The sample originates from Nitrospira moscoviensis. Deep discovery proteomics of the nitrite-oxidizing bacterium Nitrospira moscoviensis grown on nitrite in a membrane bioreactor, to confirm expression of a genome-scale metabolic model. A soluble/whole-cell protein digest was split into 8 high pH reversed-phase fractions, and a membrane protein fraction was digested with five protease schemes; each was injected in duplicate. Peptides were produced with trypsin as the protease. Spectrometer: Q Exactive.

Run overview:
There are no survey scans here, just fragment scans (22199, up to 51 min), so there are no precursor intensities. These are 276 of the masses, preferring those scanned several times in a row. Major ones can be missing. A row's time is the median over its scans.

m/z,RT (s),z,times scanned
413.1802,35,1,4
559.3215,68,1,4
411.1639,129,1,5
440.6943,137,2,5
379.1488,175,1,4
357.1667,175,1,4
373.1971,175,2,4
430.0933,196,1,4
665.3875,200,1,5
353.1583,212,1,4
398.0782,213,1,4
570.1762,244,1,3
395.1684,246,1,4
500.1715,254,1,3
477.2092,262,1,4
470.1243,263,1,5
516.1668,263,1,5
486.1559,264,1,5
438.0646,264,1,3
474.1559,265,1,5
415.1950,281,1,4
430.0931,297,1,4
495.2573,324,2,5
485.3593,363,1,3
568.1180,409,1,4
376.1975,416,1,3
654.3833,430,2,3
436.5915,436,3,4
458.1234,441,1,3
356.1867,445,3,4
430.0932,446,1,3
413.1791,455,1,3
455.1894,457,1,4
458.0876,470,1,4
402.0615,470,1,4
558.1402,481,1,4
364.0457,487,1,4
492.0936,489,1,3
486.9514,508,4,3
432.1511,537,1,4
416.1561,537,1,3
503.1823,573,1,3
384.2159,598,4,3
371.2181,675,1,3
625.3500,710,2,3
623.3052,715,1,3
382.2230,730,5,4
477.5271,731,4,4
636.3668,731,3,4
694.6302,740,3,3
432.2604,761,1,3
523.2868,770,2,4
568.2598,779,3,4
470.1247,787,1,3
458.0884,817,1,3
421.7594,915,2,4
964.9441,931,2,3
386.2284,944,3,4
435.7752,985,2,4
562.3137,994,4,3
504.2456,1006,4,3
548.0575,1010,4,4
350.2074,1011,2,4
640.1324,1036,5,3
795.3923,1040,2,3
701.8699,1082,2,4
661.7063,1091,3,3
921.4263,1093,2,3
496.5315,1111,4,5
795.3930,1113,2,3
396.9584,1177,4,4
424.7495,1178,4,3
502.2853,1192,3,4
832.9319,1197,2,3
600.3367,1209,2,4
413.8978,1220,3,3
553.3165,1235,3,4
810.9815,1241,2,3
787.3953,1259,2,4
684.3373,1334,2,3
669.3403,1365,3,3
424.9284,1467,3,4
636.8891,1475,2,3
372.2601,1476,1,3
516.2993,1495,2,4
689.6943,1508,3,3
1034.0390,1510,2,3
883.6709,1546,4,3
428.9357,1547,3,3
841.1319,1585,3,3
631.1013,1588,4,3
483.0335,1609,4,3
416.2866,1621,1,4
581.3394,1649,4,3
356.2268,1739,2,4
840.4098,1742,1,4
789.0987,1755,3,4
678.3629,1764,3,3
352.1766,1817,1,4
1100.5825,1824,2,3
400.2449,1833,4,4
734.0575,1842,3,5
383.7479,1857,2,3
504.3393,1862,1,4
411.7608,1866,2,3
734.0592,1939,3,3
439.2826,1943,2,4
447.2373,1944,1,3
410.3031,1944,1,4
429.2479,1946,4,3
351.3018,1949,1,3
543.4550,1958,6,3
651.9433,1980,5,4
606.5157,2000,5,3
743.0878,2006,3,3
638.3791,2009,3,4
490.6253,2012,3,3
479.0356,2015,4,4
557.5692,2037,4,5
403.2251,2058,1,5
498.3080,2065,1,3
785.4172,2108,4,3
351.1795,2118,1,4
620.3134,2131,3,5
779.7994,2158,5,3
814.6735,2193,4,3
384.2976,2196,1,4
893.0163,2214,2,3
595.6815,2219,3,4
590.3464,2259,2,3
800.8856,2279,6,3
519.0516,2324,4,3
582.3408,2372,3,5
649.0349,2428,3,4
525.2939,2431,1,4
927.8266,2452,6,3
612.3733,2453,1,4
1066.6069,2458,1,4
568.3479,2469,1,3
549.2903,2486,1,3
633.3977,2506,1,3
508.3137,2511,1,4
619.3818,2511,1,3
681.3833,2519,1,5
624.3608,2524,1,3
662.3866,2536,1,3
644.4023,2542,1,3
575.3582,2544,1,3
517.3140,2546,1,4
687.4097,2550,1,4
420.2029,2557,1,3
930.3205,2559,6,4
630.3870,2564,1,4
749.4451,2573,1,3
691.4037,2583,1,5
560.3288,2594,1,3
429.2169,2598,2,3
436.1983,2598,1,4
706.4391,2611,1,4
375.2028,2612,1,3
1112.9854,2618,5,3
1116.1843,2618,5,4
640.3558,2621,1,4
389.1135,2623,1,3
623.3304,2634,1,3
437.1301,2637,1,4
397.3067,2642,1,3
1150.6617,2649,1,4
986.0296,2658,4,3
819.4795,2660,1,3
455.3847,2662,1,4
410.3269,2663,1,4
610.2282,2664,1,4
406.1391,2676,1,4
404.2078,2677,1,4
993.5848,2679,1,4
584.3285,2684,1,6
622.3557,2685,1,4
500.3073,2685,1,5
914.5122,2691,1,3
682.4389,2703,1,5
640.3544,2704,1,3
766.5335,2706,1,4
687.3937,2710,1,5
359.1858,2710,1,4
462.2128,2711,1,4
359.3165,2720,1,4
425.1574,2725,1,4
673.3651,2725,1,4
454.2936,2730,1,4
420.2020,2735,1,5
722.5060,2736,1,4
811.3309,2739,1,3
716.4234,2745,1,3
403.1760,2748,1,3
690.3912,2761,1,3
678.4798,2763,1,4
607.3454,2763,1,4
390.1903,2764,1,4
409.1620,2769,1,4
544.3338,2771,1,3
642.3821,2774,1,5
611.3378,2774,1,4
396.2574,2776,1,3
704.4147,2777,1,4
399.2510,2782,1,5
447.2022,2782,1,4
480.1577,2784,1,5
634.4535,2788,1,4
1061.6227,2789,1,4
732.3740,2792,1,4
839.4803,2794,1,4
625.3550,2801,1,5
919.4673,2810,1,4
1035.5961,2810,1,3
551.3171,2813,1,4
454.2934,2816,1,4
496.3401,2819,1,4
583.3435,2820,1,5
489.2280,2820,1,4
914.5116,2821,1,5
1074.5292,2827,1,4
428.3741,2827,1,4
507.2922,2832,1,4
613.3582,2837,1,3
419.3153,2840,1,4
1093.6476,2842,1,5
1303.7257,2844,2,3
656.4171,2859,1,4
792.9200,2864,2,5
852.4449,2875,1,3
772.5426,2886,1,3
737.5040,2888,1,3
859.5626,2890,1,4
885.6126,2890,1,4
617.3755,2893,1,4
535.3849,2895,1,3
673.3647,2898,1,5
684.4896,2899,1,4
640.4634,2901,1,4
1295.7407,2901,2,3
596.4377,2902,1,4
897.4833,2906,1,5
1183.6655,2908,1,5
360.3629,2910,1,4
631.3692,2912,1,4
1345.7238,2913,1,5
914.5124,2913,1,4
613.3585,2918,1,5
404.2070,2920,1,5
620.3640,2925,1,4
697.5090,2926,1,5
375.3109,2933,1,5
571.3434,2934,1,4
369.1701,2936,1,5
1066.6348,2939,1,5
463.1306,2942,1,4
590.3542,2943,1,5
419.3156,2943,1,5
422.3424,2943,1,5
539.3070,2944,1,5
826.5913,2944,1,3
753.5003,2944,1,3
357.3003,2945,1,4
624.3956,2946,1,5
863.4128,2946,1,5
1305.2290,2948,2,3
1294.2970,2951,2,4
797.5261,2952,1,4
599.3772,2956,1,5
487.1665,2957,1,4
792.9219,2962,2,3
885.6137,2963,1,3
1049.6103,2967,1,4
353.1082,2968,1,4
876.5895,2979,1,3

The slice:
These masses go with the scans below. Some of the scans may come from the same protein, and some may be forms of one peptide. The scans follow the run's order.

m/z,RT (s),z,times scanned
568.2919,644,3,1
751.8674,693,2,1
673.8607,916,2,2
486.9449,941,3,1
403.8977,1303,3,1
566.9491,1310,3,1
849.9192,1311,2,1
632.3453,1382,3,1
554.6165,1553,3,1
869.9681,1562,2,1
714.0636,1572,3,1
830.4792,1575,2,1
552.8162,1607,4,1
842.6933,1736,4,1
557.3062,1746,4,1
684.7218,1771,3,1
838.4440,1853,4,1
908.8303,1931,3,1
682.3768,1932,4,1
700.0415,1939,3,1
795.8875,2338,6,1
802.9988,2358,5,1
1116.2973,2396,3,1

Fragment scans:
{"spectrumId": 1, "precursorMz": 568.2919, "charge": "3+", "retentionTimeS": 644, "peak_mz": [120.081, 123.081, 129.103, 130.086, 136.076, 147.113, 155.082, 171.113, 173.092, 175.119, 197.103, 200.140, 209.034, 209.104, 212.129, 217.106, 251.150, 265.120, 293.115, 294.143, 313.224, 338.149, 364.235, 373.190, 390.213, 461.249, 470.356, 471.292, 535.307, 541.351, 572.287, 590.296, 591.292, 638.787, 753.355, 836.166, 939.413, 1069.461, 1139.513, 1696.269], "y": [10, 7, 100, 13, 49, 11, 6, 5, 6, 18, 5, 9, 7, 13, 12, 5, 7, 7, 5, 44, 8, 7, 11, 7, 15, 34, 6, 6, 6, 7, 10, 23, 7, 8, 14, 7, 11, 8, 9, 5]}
Fragment assignments: 136.076 -> immonium Y; 175.119 -> y1; 200.140 -> b2; 313.224 -> b3; 338.149 -> int HAE; 364.235 -> int IIH; 373.190 -> y3-17; 390.213 -> y3; 461.249 -> y4; 572.287 -> y5-18; 590.296 -> y5; 638.787 -> y11(2+); 753.355 -> y6; 939.413 -> y8; 1139.513 -> y10
Best candidate: AKIIHAEGEYEASQR picked at isotope +1 (confidence 0.99)
Source protein: Protein QmcA (NITMOv2_0375, A0A0K2G754)

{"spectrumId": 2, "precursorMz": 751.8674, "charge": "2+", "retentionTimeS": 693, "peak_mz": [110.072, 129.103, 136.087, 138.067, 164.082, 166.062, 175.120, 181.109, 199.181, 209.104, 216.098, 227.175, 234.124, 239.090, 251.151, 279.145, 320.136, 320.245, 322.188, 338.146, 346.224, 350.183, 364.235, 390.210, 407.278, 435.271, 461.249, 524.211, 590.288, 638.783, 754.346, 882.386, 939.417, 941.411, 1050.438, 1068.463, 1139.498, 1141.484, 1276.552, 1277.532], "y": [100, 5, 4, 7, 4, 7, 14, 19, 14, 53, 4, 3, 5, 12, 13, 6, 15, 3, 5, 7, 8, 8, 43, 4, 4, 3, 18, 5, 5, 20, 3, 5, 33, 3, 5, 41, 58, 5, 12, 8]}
Fragment assignments: 110.072 -> immonium H; 175.120 -> y1; 181.109 -> int HA-28; 199.181 -> a2; 209.104 -> int HA; 216.098 -> int SQ; 227.175 -> b2; 251.151 -> int IH; 320.136 -> int HAE-18; 322.188 -> int IHA; 338.146 -> int HAE; 346.224 -> b3-18; 364.235 -> b3; 390.210 -> y3; 407.278 -> a4; 435.271 -> b4; 461.249 -> y4; 590.288 -> y5; 638.783 -> y11(2+); 882.386 -> y7; 939.417 -> y8; 1050.438 -> y9-18; 1068.463 -> y9; 1139.498 -> y10; 1276.552 -> y11
Best candidate: IIHAEGEYEASQR (confidence 0.99)
Source protein: Protein QmcA (NITMOv2_0375, A0A0K2G754)

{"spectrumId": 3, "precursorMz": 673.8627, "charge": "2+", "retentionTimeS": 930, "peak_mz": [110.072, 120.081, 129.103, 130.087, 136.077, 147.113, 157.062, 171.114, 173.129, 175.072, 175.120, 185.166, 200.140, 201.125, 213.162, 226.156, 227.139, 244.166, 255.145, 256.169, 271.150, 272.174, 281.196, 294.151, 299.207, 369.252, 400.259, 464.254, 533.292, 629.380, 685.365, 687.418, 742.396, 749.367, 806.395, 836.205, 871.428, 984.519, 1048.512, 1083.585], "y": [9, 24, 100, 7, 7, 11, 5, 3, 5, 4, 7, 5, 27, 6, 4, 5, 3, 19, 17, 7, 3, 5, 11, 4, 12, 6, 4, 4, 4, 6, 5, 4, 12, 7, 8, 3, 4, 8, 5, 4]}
Fragment assignments: 129.103 -> y1-18; 130.087 -> y1-17; 147.113 -> y1; 200.140 -> b2; 281.196 -> b3-18; 294.151 -> y2; 299.207 -> b3; 400.259 -> y4-64; 464.254 -> y4; 742.396 -> y8-64; 749.367 -> y7; 806.395 -> y8; 984.519 -> y10-64; 1048.512 -> y10; 1083.585 -> y11-64
Best candidate: AKVLEGPGMGLM(+15.99)K (confidence 0.98)
Source protein: ATP-citrate lyase, beta subunit (aclB, A0A0K2G827)

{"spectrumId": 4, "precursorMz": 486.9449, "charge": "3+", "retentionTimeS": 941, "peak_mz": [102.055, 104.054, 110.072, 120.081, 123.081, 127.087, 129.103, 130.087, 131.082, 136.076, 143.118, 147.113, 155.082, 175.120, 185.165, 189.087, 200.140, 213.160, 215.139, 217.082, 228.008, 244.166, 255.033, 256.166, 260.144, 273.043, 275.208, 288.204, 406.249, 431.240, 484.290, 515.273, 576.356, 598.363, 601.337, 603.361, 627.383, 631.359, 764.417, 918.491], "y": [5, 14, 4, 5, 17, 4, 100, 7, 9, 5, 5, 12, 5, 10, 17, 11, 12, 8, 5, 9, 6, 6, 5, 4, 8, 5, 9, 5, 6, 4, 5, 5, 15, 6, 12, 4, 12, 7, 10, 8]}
Against scan 3, the neutral mass is about 112.10 Da heavier. The peaks in common include that scan's b2 and y1. Shifted by that mass: that scan's y2 to 406.249 (y3 here), y4 to 576.356 (y5 here), y8 to 918.491 (y9 here).
Fragment assignments: 102.055 -> immonium E; 104.054 -> immonium M; 129.103 -> y1-18; 130.087 -> y1-17; 147.113 -> y1; 200.140 -> b2; 275.208 -> y2; 406.249 -> y3; 431.240 -> y8(2+); 576.356 -> y5; 598.363 -> b6; 764.417 -> y7; 918.491 -> y9
Best candidate: AKVLEGPGMGLMKK (confidence 0.99)
Source protein: ATP-citrate lyase, beta subunit (aclB, A0A0K2G827)

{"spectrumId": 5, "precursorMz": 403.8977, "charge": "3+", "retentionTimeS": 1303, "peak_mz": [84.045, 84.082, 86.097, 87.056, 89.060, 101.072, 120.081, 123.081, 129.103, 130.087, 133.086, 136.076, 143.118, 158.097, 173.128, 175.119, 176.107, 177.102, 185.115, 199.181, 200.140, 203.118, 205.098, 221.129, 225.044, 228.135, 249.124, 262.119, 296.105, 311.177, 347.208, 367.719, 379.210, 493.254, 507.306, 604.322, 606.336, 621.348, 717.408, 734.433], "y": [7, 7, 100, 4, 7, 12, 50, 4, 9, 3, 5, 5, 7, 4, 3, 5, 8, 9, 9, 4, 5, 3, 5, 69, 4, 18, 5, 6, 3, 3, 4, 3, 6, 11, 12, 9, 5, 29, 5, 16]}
Fragment assignments: 84.082 -> immonium K-17; 86.097 -> immonium L/I; 87.056 -> immonium N; 120.081 -> immonium F; 129.103 -> y1-18; 130.087 -> y1-17; 177.102 -> int FG-28; 200.140 -> int IN-28; 205.098 -> int FG; 221.129 -> a2; 228.135 -> int IN; 249.124 -> b2; 262.119 -> int FGG; 311.177 -> y5(2+); 367.719 -> y6(2+); 507.306 -> y4; 604.322 -> y5-17; 621.348 -> y5; 717.408 -> y6-17; 734.433 -> y6
Best candidate: TFGGIINGFRK (confidence 0.90)
Source protein: ATP-citrate lyase, beta subunit (aclB, A0A0K2G827)

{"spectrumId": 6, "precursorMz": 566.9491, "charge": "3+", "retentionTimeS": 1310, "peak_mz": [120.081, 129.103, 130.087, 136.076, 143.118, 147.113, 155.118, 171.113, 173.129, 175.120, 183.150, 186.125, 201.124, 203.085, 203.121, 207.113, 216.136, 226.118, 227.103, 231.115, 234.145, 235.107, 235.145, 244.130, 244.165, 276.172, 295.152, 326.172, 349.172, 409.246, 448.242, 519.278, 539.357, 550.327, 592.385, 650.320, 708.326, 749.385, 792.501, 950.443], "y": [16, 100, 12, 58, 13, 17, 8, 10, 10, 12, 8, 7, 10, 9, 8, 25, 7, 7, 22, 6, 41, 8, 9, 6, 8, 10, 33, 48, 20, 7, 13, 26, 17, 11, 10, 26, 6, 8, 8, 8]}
Fragment assignments: 129.103 -> y1-18; 130.087 -> y1-17; 136.076 -> immonium Y; 147.113 -> y1; 207.113 -> a2; 216.136 -> y2-18; 234.145 -> y2; 235.107 -> b2; 349.172 -> y3; 448.242 -> y4; 519.278 -> y5; 650.320 -> y6; 708.326 -> b6; 749.385 -> y7; 950.443 -> b8
Best candidate: AYTKDELEVMAVDSK (confidence 0.99)
Source protein: ATP-citrate lyase, beta subunit (aclB, A0A0K2G827)

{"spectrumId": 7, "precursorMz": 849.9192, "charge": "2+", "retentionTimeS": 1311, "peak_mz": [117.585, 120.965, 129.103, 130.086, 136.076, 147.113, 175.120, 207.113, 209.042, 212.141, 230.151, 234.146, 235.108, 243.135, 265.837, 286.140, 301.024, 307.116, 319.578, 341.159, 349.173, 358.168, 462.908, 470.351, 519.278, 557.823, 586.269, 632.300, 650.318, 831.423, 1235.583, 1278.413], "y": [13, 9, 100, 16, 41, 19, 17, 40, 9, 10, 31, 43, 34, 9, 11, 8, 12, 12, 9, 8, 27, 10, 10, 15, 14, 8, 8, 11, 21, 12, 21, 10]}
The same neutral mass as scan 6, in a different charge state and at about the same time. The peaks in common include that scan's b2, y1, y2, y3, y5 and y6.
Fragment assignments: 129.103 -> y1-18; 130.086 -> y1-17; 136.076 -> immonium Y; 147.113 -> y1; 207.113 -> a2; 212.141 -> int TK-18; 230.151 -> int TK; 234.146 -> y2; 235.108 -> b2; 243.135 -> int EL; 286.140 -> int AVD; 349.173 -> y3; 519.278 -> y5; 650.318 -> y6; 1235.583 -> y11
Best candidate: AYTKDELEVMAVDSK (confidence 0.99)
Source protein: ATP-citrate lyase, beta subunit (aclB, A0A0K2G827)

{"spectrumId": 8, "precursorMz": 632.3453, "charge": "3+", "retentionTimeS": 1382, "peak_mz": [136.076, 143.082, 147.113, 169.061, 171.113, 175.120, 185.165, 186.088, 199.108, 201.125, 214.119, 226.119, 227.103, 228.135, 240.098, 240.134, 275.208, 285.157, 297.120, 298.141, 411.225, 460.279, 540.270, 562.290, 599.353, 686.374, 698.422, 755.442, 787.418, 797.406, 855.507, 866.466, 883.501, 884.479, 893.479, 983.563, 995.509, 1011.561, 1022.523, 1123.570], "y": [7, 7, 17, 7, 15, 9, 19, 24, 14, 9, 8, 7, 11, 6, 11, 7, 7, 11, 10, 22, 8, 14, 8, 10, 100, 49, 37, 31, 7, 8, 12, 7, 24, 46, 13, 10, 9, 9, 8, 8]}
Fragment assignments: 147.113 -> y1; 171.113 -> int PT-28; 186.088 -> int GQ; 199.108 -> int PT; 226.119 -> int QP; 227.103 -> int PE; 285.157 -> int VGQ; 298.141 -> int PEA; 411.225 -> int PEAL; 460.279 -> y4; 540.270 -> int PEALE; 562.290 -> y10-17(2+); 599.353 -> b5; 686.374 -> y6; 698.422 -> b6; 755.442 -> b7; 787.418 -> y7; 855.507 -> a8; 883.501 -> b8; 884.479 -> y8; 983.563 -> a9; 995.509 -> y9-17; 1011.561 -> b9; 1123.570 -> y10-17
Best candidate: RLTLDVGQQPTPEALEK (confidence 0.99)
Source protein: ATP-citrate lyase, beta subunit (aclB, A0A0K2G827)

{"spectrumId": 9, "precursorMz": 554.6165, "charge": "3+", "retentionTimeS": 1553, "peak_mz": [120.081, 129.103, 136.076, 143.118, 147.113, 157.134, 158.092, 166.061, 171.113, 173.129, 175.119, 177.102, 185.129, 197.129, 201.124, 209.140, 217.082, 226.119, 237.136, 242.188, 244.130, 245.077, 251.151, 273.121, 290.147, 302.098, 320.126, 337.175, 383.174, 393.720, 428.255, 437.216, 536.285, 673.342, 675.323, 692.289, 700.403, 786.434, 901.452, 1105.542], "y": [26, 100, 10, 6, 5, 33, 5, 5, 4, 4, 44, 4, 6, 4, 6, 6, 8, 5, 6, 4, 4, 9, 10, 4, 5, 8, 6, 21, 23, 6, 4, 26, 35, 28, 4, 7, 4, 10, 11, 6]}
Fragment assignments: 120.081 -> immonium F; 157.134 -> a2; 158.092 -> y1-17; 175.119 -> y1; 185.129 -> b2; 209.140 -> int HV-28; 217.082 -> int DE-28; 237.136 -> int HV; 242.188 -> int LK; 244.130 -> int KD; 245.077 -> int DE; 251.151 -> int IH; 273.121 -> y2-17; 290.147 -> y2; 302.098 -> int DEG; 320.126 -> int GFD; 337.175 -> y5(2+); 393.720 -> y6(2+); 428.255 -> b4; 437.216 -> y3; 536.285 -> y4; 673.342 -> y5; 675.323 -> y11(2+); 786.434 -> y6; 901.452 -> y7; 1105.542 -> y9
Best candidate: ALKDEGFDIHVFDR (confidence 0.99)
Source protein: ATP-citrate lyase, beta subunit (aclB, A0A0K2G827)

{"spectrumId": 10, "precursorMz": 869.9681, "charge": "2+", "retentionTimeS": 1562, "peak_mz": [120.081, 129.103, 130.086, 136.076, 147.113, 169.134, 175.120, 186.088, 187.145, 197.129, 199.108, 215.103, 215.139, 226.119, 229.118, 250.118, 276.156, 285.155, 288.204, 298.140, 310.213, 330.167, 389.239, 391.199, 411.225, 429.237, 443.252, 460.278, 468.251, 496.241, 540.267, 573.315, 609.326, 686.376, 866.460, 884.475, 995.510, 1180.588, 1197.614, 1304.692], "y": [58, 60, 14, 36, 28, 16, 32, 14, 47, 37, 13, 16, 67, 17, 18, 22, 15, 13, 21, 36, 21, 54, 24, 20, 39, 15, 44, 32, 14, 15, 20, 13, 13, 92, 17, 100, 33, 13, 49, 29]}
Against scan 8, the neutral mass is about 156.09 Da lighter. Shared peaks include scan 8's y1, y4, y6 and y8. Shifted by that mass: scan 8's b5 to 443.252 (b4 here).
Fragment assignments: 129.103 -> y1-18; 130.086 -> y1-17; 147.113 -> y1; 186.088 -> int GQ; 187.145 -> a2; 197.129 -> b2-18; 199.108 -> int PT; 215.103 -> int DV; 215.139 -> b2; 226.119 -> int QP; 229.118 -> int LD; 276.156 -> y2; 285.155 -> int VGQ; 298.140 -> int PEA; 310.213 -> b3-18; 330.167 -> int TLD; 389.239 -> y3; 411.225 -> int PEAL; 429.237 -> int TLDV; 443.252 -> b4; 460.278 -> y4; 496.241 -> int PTPEA; 540.267 -> int PEALE; 609.326 -> int PTPEAL; 686.376 -> y6; 866.460 -> y8-18; 884.475 -> y8; 995.510 -> y9-17; 1180.588 -> y11-17; 1197.614 -> y11
Best candidate: LTLDVGQQPTPEALEK (confidence 0.99)
Source protein: ATP-citrate lyase, beta subunit (aclB, A0A0K2G827)

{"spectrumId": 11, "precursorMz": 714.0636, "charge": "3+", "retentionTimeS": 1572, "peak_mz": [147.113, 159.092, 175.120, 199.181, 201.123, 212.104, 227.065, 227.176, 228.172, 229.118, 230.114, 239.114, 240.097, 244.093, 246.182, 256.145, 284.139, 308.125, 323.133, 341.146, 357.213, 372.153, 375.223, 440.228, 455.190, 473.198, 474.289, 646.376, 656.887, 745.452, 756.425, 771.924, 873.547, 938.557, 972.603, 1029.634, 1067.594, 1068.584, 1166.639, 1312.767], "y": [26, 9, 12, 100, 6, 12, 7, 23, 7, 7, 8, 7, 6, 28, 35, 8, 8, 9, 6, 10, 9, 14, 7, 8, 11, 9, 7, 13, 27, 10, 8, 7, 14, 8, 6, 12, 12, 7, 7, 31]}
Fragment assignments: 147.113 -> y1; 159.092 -> immonium W; 199.181 -> a2; 201.123 -> int VT; 212.104 -> int QT-18; 227.176 -> b2; 228.172 -> y2-18; 229.118 -> int ID; 230.114 -> int QT; 244.093 -> int DQ; 246.182 -> y2; 256.145 -> int PW-28; 284.139 -> int PW; 357.213 -> y3-18; 372.153 -> int DQQ; 375.223 -> y3; 440.228 -> int PWGV; 473.198 -> int DQQT; 474.289 -> y4; 646.376 -> y6; 656.887 -> y12(2+); 745.452 -> y7; 771.924 -> y14(2+); 873.547 -> y8; 972.603 -> y9; 1029.634 -> y10; 1312.767 -> y12
Best candidate: IIDQQTEPWGVKVTAVEVK (confidence 0.99)
Source protein: Protein QmcA (NITMOv2_0375, A0A0K2G754)

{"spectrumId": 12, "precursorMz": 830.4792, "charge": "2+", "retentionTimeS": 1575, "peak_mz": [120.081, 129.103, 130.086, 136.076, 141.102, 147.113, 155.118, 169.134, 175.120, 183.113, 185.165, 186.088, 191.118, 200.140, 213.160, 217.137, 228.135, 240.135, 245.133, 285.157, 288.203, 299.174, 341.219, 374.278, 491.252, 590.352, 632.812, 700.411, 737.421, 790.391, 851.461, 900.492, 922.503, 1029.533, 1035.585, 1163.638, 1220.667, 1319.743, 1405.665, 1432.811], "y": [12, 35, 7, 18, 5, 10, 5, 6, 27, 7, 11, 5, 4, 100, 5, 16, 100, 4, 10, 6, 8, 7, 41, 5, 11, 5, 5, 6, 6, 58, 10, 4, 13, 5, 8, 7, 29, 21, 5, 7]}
Fragment assignments: 120.081 -> immonium F; 129.103 -> y1-18; 130.086 -> y1-17; 147.113 -> y1; 185.165 -> int IV-28; 186.088 -> int AN; 200.140 -> a2; 213.160 -> int IV; 228.135 -> b2; 285.157 -> int VGGA; 299.174 -> int IAN; 341.219 -> b3; 374.278 -> y3; 590.352 -> y5; 737.421 -> y6; 851.461 -> y7; 922.503 -> y8; 1035.585 -> y9; 1163.638 -> y11; 1220.667 -> y12; 1319.743 -> y13; 1432.811 -> y14
Best candidate: NIIVGGAIANFTDVKK (confidence 0.99)
Source protein: ATP-citrate lyase, beta subunit (aclB, A0A0K2G827)

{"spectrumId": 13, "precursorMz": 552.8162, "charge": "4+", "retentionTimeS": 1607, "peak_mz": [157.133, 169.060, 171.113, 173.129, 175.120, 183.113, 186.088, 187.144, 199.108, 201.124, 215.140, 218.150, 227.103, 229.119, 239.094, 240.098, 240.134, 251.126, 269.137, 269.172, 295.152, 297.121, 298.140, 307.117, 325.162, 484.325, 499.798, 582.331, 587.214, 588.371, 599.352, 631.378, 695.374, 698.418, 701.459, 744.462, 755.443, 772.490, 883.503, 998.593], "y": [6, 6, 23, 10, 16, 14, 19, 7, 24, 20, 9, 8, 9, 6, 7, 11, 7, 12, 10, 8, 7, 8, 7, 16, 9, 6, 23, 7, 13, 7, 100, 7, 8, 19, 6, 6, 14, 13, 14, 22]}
Fragment assignments: 171.113 -> int PT-28; 186.088 -> int GQ; 187.144 -> int LT-28; 199.108 -> int PT; 201.124 -> y2-17; 215.140 -> int LT; 218.150 -> y2; 227.103 -> int PE; 229.119 -> int LD; 298.140 -> int PEA; 484.325 -> b4; 499.798 -> y9(2+); 582.331 -> b5-17; 588.371 -> y5; 599.352 -> b5; 698.418 -> b6; 701.459 -> y6; 755.443 -> b7; 772.490 -> y7; 883.503 -> b8; 998.593 -> y9
Best candidate: RLTLDVGQQPTPEALEKLAK picked at isotope +1 (confidence 0.95)
Source protein: ATP-citrate lyase, beta subunit (aclB, A0A0K2G827)

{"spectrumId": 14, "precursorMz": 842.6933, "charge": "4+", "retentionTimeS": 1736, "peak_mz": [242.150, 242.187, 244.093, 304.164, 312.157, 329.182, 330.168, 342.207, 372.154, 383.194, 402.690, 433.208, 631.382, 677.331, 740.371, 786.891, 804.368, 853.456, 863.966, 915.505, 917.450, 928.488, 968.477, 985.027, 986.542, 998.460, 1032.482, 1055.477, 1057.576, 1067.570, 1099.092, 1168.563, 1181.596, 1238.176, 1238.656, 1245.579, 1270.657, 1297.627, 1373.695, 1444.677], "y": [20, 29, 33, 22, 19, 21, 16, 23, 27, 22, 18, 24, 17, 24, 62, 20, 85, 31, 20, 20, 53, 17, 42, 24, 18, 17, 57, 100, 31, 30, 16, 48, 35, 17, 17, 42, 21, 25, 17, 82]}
Fragment assignments: 342.207 -> b3; 372.154 -> int DQQ; 402.690 -> y6(2+); 740.371 -> y6-64; 804.368 -> y6; 853.456 -> y7-64; 917.450 -> y7; 968.477 -> y8-64; 1032.482 -> y8; 1168.563 -> b10; 1181.596 -> y10-64; 1245.579 -> y10; 1373.695 -> y11
Best candidate: IIDQQTEPWGVKVTAVEVKNVDLPQEM(+15.99)QR picked at isotope +1 (confidence 0.85); something else (confidence 0.15)
Source protein: Protein QmcA (NITMOv2_0375, A0A0K2G754)

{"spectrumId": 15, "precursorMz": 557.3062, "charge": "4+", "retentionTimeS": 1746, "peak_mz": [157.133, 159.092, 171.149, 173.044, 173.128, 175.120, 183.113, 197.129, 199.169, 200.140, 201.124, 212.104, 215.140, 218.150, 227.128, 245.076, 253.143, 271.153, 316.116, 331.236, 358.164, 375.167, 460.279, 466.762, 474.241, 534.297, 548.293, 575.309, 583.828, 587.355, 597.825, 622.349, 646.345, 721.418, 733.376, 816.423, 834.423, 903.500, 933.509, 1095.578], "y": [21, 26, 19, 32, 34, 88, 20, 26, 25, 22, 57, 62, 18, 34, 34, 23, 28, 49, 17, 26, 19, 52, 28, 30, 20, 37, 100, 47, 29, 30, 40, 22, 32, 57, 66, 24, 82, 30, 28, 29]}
Fragment assignments: 159.092 -> immonium W; 197.129 -> int VP; 200.140 -> y2-18; 201.124 -> y2-17; 212.104 -> int PN; 218.150 -> y2; 245.076 -> int DE; 316.116 -> int ADE; 331.236 -> y3; 358.164 -> int DEL; 375.167 -> int PNY; 460.279 -> y4; 466.762 -> b8(2+); 548.293 -> b9(2+); 575.309 -> y5; 597.825 -> b10(2+); 622.349 -> b5; 646.345 -> y6; 721.418 -> b6; 733.376 -> y7; 834.423 -> y8; 1095.578 -> b9
Best candidate: KWGIHVPNYVVVTSADELAK (confidence 0.99)
Source protein: ATP-citrate lyase, beta subunit (aclB, A0A0K2G827)

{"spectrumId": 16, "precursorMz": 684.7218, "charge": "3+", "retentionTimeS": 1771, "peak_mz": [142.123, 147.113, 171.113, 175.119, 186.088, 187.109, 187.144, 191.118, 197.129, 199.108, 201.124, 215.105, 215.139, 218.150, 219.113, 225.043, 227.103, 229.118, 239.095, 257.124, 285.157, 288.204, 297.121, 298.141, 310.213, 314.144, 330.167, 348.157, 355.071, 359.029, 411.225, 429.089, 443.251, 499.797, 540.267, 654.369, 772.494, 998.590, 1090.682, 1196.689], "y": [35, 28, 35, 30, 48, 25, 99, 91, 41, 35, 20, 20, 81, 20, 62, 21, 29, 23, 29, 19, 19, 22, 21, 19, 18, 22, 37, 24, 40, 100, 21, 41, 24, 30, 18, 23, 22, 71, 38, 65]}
Fragment assignments: 147.113 -> y1; 187.144 -> a2; 197.129 -> b2-18; 201.124 -> y2-17; 215.139 -> b2; 218.150 -> y2; 285.157 -> int VGQ; 298.141 -> int PEA; 310.213 -> b3-18; 314.144 -> int GQQ; 330.167 -> int TLD; 411.225 -> int PEAL; 443.251 -> b4; 499.797 -> y9(2+); 540.267 -> int PEALE; 654.369 -> y12-17(2+); 772.494 -> y7; 998.590 -> y9; 1196.689 -> y11
Best candidate: LTLDVGQQPTPEALEKLAK picked at isotope +1 (confidence 0.90)
Source protein: ATP-citrate lyase, beta subunit (aclB, A0A0K2G827)

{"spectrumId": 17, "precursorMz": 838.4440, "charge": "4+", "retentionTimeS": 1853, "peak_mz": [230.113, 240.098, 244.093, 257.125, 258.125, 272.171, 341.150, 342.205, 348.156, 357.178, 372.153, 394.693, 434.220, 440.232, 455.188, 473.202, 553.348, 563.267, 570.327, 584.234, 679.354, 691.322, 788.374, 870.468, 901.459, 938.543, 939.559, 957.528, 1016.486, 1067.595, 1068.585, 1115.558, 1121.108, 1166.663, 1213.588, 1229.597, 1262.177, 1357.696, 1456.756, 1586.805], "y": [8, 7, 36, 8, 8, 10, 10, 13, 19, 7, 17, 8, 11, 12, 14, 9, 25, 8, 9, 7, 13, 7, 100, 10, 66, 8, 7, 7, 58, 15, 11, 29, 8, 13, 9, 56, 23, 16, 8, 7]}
Relative to scan 11, this peptide measures about 1210.58 Da heavier. Shifted by that mass, divided by the ion's charge: scan 11's y1 to 1357.696 (y11 here), y2 to 1456.756 (y12 here), y12(2+) to 1262.177 (y22(2+) here).
Fragment assignments: 230.113 -> int QT; 244.093 -> int DQ; 257.125 -> int QQ; 342.205 -> b3; 357.178 -> int IDQ; 372.153 -> int DQQ; 394.693 -> y6(2+); 434.220 -> y3; 440.232 -> int PWGV; 473.202 -> int DQQT; 563.267 -> y4; 679.354 -> y11(2+); 691.322 -> y5; 788.374 -> y6; 901.459 -> y7; 1016.486 -> y8; 1115.558 -> y9; 1229.597 -> y10; 1262.177 -> y22(2+); 1357.696 -> y11; 1456.756 -> y12
Best candidate: IIDQQTEPWGVKVTAVEVKNVDLPQEMQR (confidence 0.90)
Source protein: Protein QmcA (NITMOv2_0375, A0A0K2G754)

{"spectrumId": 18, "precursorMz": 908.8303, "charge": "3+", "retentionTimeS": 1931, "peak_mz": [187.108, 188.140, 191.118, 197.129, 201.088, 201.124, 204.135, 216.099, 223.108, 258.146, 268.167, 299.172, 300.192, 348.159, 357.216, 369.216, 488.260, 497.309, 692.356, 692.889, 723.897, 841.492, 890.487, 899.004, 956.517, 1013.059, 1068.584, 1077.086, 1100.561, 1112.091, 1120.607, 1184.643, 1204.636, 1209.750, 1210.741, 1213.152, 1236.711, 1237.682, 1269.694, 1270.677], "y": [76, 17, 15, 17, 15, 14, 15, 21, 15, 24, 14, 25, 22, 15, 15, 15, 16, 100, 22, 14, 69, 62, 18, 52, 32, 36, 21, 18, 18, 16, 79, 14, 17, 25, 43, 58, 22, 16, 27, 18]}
Fragment assignments: 187.108 -> b2; 201.088 -> int AE; 216.099 -> int QS; 299.172 -> int LGQ; 300.192 -> b3; 357.216 -> b4; 692.889 -> y11(2+); 841.492 -> y14(2+); 890.487 -> y15-17(2+); 899.004 -> y15(2+); 956.517 -> y16(2+); 1013.059 -> y17(2+); 1068.584 -> y18-17(2+); 1077.086 -> y18(2+); 1100.561 -> y9; 1112.091 -> y19-17(2+); 1120.607 -> y19(2+); 1184.643 -> y20(2+); 1204.636 -> y21-17(2+); 1213.152 -> y21(2+); 1269.694 -> y22(2+)
Best candidate: SVLGQSQLDDLLAKREQINAELQR (confidence 0.90)
Source protein: Protein QmcA (NITMOv2_0375, A0A0K2G754)

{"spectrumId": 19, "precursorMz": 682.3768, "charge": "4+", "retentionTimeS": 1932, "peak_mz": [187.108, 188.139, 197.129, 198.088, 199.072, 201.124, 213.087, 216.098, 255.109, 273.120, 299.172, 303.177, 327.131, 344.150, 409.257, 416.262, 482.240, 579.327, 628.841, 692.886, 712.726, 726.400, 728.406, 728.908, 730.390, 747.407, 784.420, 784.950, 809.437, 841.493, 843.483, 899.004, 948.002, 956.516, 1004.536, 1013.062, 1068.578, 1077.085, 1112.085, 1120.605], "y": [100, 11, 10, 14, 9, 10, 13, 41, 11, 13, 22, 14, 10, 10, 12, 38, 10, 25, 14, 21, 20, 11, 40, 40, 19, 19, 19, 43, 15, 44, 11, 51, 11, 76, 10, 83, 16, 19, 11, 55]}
Fragment assignments: 187.108 -> b2; 198.088 -> int QS-18; 216.098 -> int QS; 255.109 -> int GQS-18; 273.120 -> int GQS; 299.172 -> int LGQ; 303.177 -> y2; 416.262 -> y3; 628.841 -> y10(2+); 692.886 -> y11(2+); 726.400 -> b14-17(2+); 728.406 -> y12(2+); 728.908 -> y12(2+) M+1; 730.390 -> y6; 747.407 -> y19(3+); 784.950 -> y13(2+); 841.493 -> y14(2+); 899.004 -> y15(2+); 948.002 -> y16-17(2+); 956.516 -> y16(2+); 1004.536 -> y17-17(2+); 1013.062 -> y17(2+); 1068.578 -> y18-17(2+); 1077.085 -> y18(2+); 1112.085 -> y19-17(2+); 1120.605 -> y19(2+)
Best candidate: SVLGQSQLDDLLAKREQINAELQR picked at isotope +2 (confidence 0.98)
Source protein: Protein QmcA (NITMOv2_0375, A0A0K2G754)

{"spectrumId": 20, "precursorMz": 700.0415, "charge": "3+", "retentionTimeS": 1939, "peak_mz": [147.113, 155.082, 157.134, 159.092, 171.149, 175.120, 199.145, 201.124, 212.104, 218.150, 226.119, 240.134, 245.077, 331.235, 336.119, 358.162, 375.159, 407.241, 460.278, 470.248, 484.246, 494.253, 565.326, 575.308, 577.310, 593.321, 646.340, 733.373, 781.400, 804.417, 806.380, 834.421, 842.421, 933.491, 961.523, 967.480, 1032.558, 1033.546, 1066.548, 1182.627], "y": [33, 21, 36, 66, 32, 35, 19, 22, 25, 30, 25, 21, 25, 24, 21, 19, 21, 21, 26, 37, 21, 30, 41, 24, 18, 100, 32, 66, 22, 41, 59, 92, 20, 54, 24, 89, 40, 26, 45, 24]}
Relative to scan 15, this peptide measures about 128.09 Da lighter. Recurring here: scan 15's y2, y3, y4, y5, y6, y7 and y8. Moved by the same mass, divided by the ion's charge: that scan's b5 to 494.253 (b4 here), b6 to 593.321 (b5 here), b9 to 967.480 (b8 here), b9(2+) to 484.246 (b8(2+) here).
Fragment assignments: 147.113 -> y1; 159.092 -> immonium W; 171.149 -> int VV-28; 199.145 -> int VV; 201.124 -> y2-17; 212.104 -> int PN; 218.150 -> y2; 245.077 -> int DE; 331.235 -> y3; 358.162 -> int DEL; 407.241 -> int GIHV; 460.278 -> y4; 484.246 -> b8(2+); 494.253 -> b4; 565.326 -> a5; 575.308 -> y5; 593.321 -> b5; 646.340 -> y6; 733.373 -> y7; 804.417 -> b7; 834.421 -> y8; 933.491 -> y9; 967.480 -> b8; 1032.558 -> y10; 1066.548 -> b9
Best candidate: WGIHVPNYVVVTSADELAK (confidence 0.99)
Source protein: ATP-citrate lyase, beta subunit (aclB, A0A0K2G827)

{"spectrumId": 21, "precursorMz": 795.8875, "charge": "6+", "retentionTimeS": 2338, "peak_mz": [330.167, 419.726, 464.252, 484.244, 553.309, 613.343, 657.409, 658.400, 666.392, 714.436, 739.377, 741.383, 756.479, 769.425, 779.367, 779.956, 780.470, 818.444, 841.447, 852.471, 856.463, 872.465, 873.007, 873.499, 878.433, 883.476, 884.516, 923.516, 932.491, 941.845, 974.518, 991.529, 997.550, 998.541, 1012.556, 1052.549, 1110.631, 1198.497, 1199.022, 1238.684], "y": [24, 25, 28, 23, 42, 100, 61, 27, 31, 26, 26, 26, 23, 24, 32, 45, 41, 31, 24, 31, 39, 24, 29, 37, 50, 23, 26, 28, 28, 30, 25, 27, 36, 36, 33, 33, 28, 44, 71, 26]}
Fragment assignments: no ion series assigned
Best candidate: no confident match

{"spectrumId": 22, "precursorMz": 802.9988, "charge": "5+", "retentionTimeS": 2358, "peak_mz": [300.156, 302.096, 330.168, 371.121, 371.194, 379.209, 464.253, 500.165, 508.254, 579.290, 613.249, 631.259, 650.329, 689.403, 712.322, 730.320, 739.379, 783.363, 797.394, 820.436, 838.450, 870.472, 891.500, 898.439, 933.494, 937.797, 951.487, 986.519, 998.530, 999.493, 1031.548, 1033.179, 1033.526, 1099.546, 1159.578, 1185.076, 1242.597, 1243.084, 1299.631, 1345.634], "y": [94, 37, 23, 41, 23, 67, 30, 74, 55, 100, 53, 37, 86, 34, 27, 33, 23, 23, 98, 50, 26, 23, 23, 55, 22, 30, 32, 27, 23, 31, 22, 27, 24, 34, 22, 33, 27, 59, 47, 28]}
Fragment assignments: 300.156 -> int GEL; 371.121 -> b4-18; 371.194 -> int ALDA; 379.209 -> y3; 500.165 -> b5-18; 508.254 -> y4; 579.290 -> y5; 613.249 -> b6-18; 631.259 -> b6; 650.329 -> y6; 712.322 -> b7-18; 730.320 -> b7; 783.363 -> b8-18; 797.394 -> y7; 898.439 -> y8; 937.797 -> y24(3+); 999.493 -> y16(2+); 1185.076 -> y20(2+); 1242.597 -> y21(2+); 1345.634 -> y11
Best candidate: ESDGELVALDAVTLLDGDAKFRHPDWNFTFAAEFGR picked at isotope +1 (confidence 0.90)
Source protein: ATP-citrate lyase, beta subunit (aclB, A0A0K2G827)

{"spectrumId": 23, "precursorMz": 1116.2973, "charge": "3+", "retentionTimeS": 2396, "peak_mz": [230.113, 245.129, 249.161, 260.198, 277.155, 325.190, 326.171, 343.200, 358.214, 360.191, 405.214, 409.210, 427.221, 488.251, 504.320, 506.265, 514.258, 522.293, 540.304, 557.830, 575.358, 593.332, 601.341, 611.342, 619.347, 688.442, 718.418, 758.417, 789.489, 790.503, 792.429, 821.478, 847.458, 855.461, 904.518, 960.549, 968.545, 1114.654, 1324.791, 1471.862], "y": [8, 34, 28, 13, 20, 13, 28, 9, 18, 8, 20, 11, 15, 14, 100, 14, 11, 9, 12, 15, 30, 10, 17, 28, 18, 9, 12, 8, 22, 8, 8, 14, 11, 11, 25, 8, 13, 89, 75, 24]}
Fragment assignments: 230.113 -> int QT; 245.129 -> int FP; 249.161 -> a2; 260.198 -> y2; 277.155 -> b2; 325.190 -> int LQT-18; 326.171 -> int PID; 343.200 -> int LQT; 358.214 -> int IFP; 405.214 -> b3; 427.221 -> int PIDT; 488.251 -> b4-18; 504.320 -> y4; 506.265 -> b4; 540.304 -> int PIDTL; 557.830 -> y10(2+); 575.358 -> y5; 601.341 -> b5-18; 611.342 -> int PIDTLA; 619.347 -> b5; 688.442 -> y6; 718.418 -> b6; 789.489 -> y7; 847.458 -> b7; 904.518 -> y8; 960.549 -> b8; 1114.654 -> y10; 1324.791 -> y12; 1471.862 -> y13
Best candidate: YLQTLVEIAAEKNSTTIFPIPIDTLAPFIK (confidence 0.99)
Source protein: Protein QmcA (NITMOv2_0375, A0A0K2G754)

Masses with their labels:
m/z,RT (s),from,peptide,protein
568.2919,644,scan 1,AKIIHAEGEYEASQR picked at isotope +1,Protein QmcA (A0A0K2G754)
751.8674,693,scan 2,IIHAEGEYEASQR,Protein QmcA (A0A0K2G754)
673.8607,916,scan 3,AKVLEGPGMGLM(+15.99)K,aclB
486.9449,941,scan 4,AKVLEGPGMGLMKK,aclB
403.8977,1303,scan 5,TFGGIINGFRK,aclB
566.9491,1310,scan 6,AYTKDELEVMAVDSK,aclB
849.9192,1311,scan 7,AYTKDELEVMAVDSK,aclB
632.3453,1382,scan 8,RLTLDVGQQPTPEALEK,aclB
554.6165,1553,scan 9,ALKDEGFDIHVFDR,aclB
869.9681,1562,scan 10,LTLDVGQQPTPEALEK,aclB
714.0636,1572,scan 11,IIDQQTEPWGVKVTAVEVK,Protein QmcA (A0A0K2G754)
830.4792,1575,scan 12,NIIVGGAIANFTDVKK,aclB
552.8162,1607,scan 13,RLTLDVGQQPTPEALEKLAK picked at isotope +1,aclB
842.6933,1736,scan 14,IIDQQTEPWGVKVTAVEVKNVDLPQEM(+15.99)QR picked at isotope +1,Protein QmcA (A0A0K2G754)
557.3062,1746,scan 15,KWGIHVPNYVVVTSADELAK,aclB
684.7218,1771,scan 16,LTLDVGQQPTPEALEKLAK picked at isotope +1,aclB
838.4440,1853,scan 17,IIDQQTEPWGVKVTAVEVKNVDLPQEMQR,Protein QmcA (A0A0K2G754)
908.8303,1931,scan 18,SVLGQSQLDDLLAKREQINAELQR,Protein QmcA (A0A0K2G754)
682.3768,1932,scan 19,SVLGQSQLDDLLAKREQINAELQR picked at isotope +2,Protein QmcA (A0A0K2G754)
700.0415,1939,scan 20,WGIHVPNYVVVTSADELAK,aclB
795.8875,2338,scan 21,unknown,-
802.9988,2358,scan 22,ESDGELVALDAVTLLDGDAKFRHPDWNFTFAAEFGR picked at isotope +1,aclB
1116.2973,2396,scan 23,YLQTLVEIAAEKNSTTIFPIPIDTLAPFIK,Protein QmcA (A0A0K2G754)

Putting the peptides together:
- Scans 1, 2, 11, 14, 17, 18, 19 and 23: 6 peptides of Protein QmcA (NITMOv2_0375, A0A0K2G754). These scans cover residues 121-173, 187-201 and 220-249 of its 254 residues.
- Scans 3, 4, 5, 6, 7, 8, 9, 10, 12, 13, 15, 16, 20 and 22: 13 peptides of ATP-citrate lyase, beta subunit (aclB, A0A0K2G827). These scans cover residues 2-34, 137-156, 196-246, 315-341 and 371-384 of its 398 residues.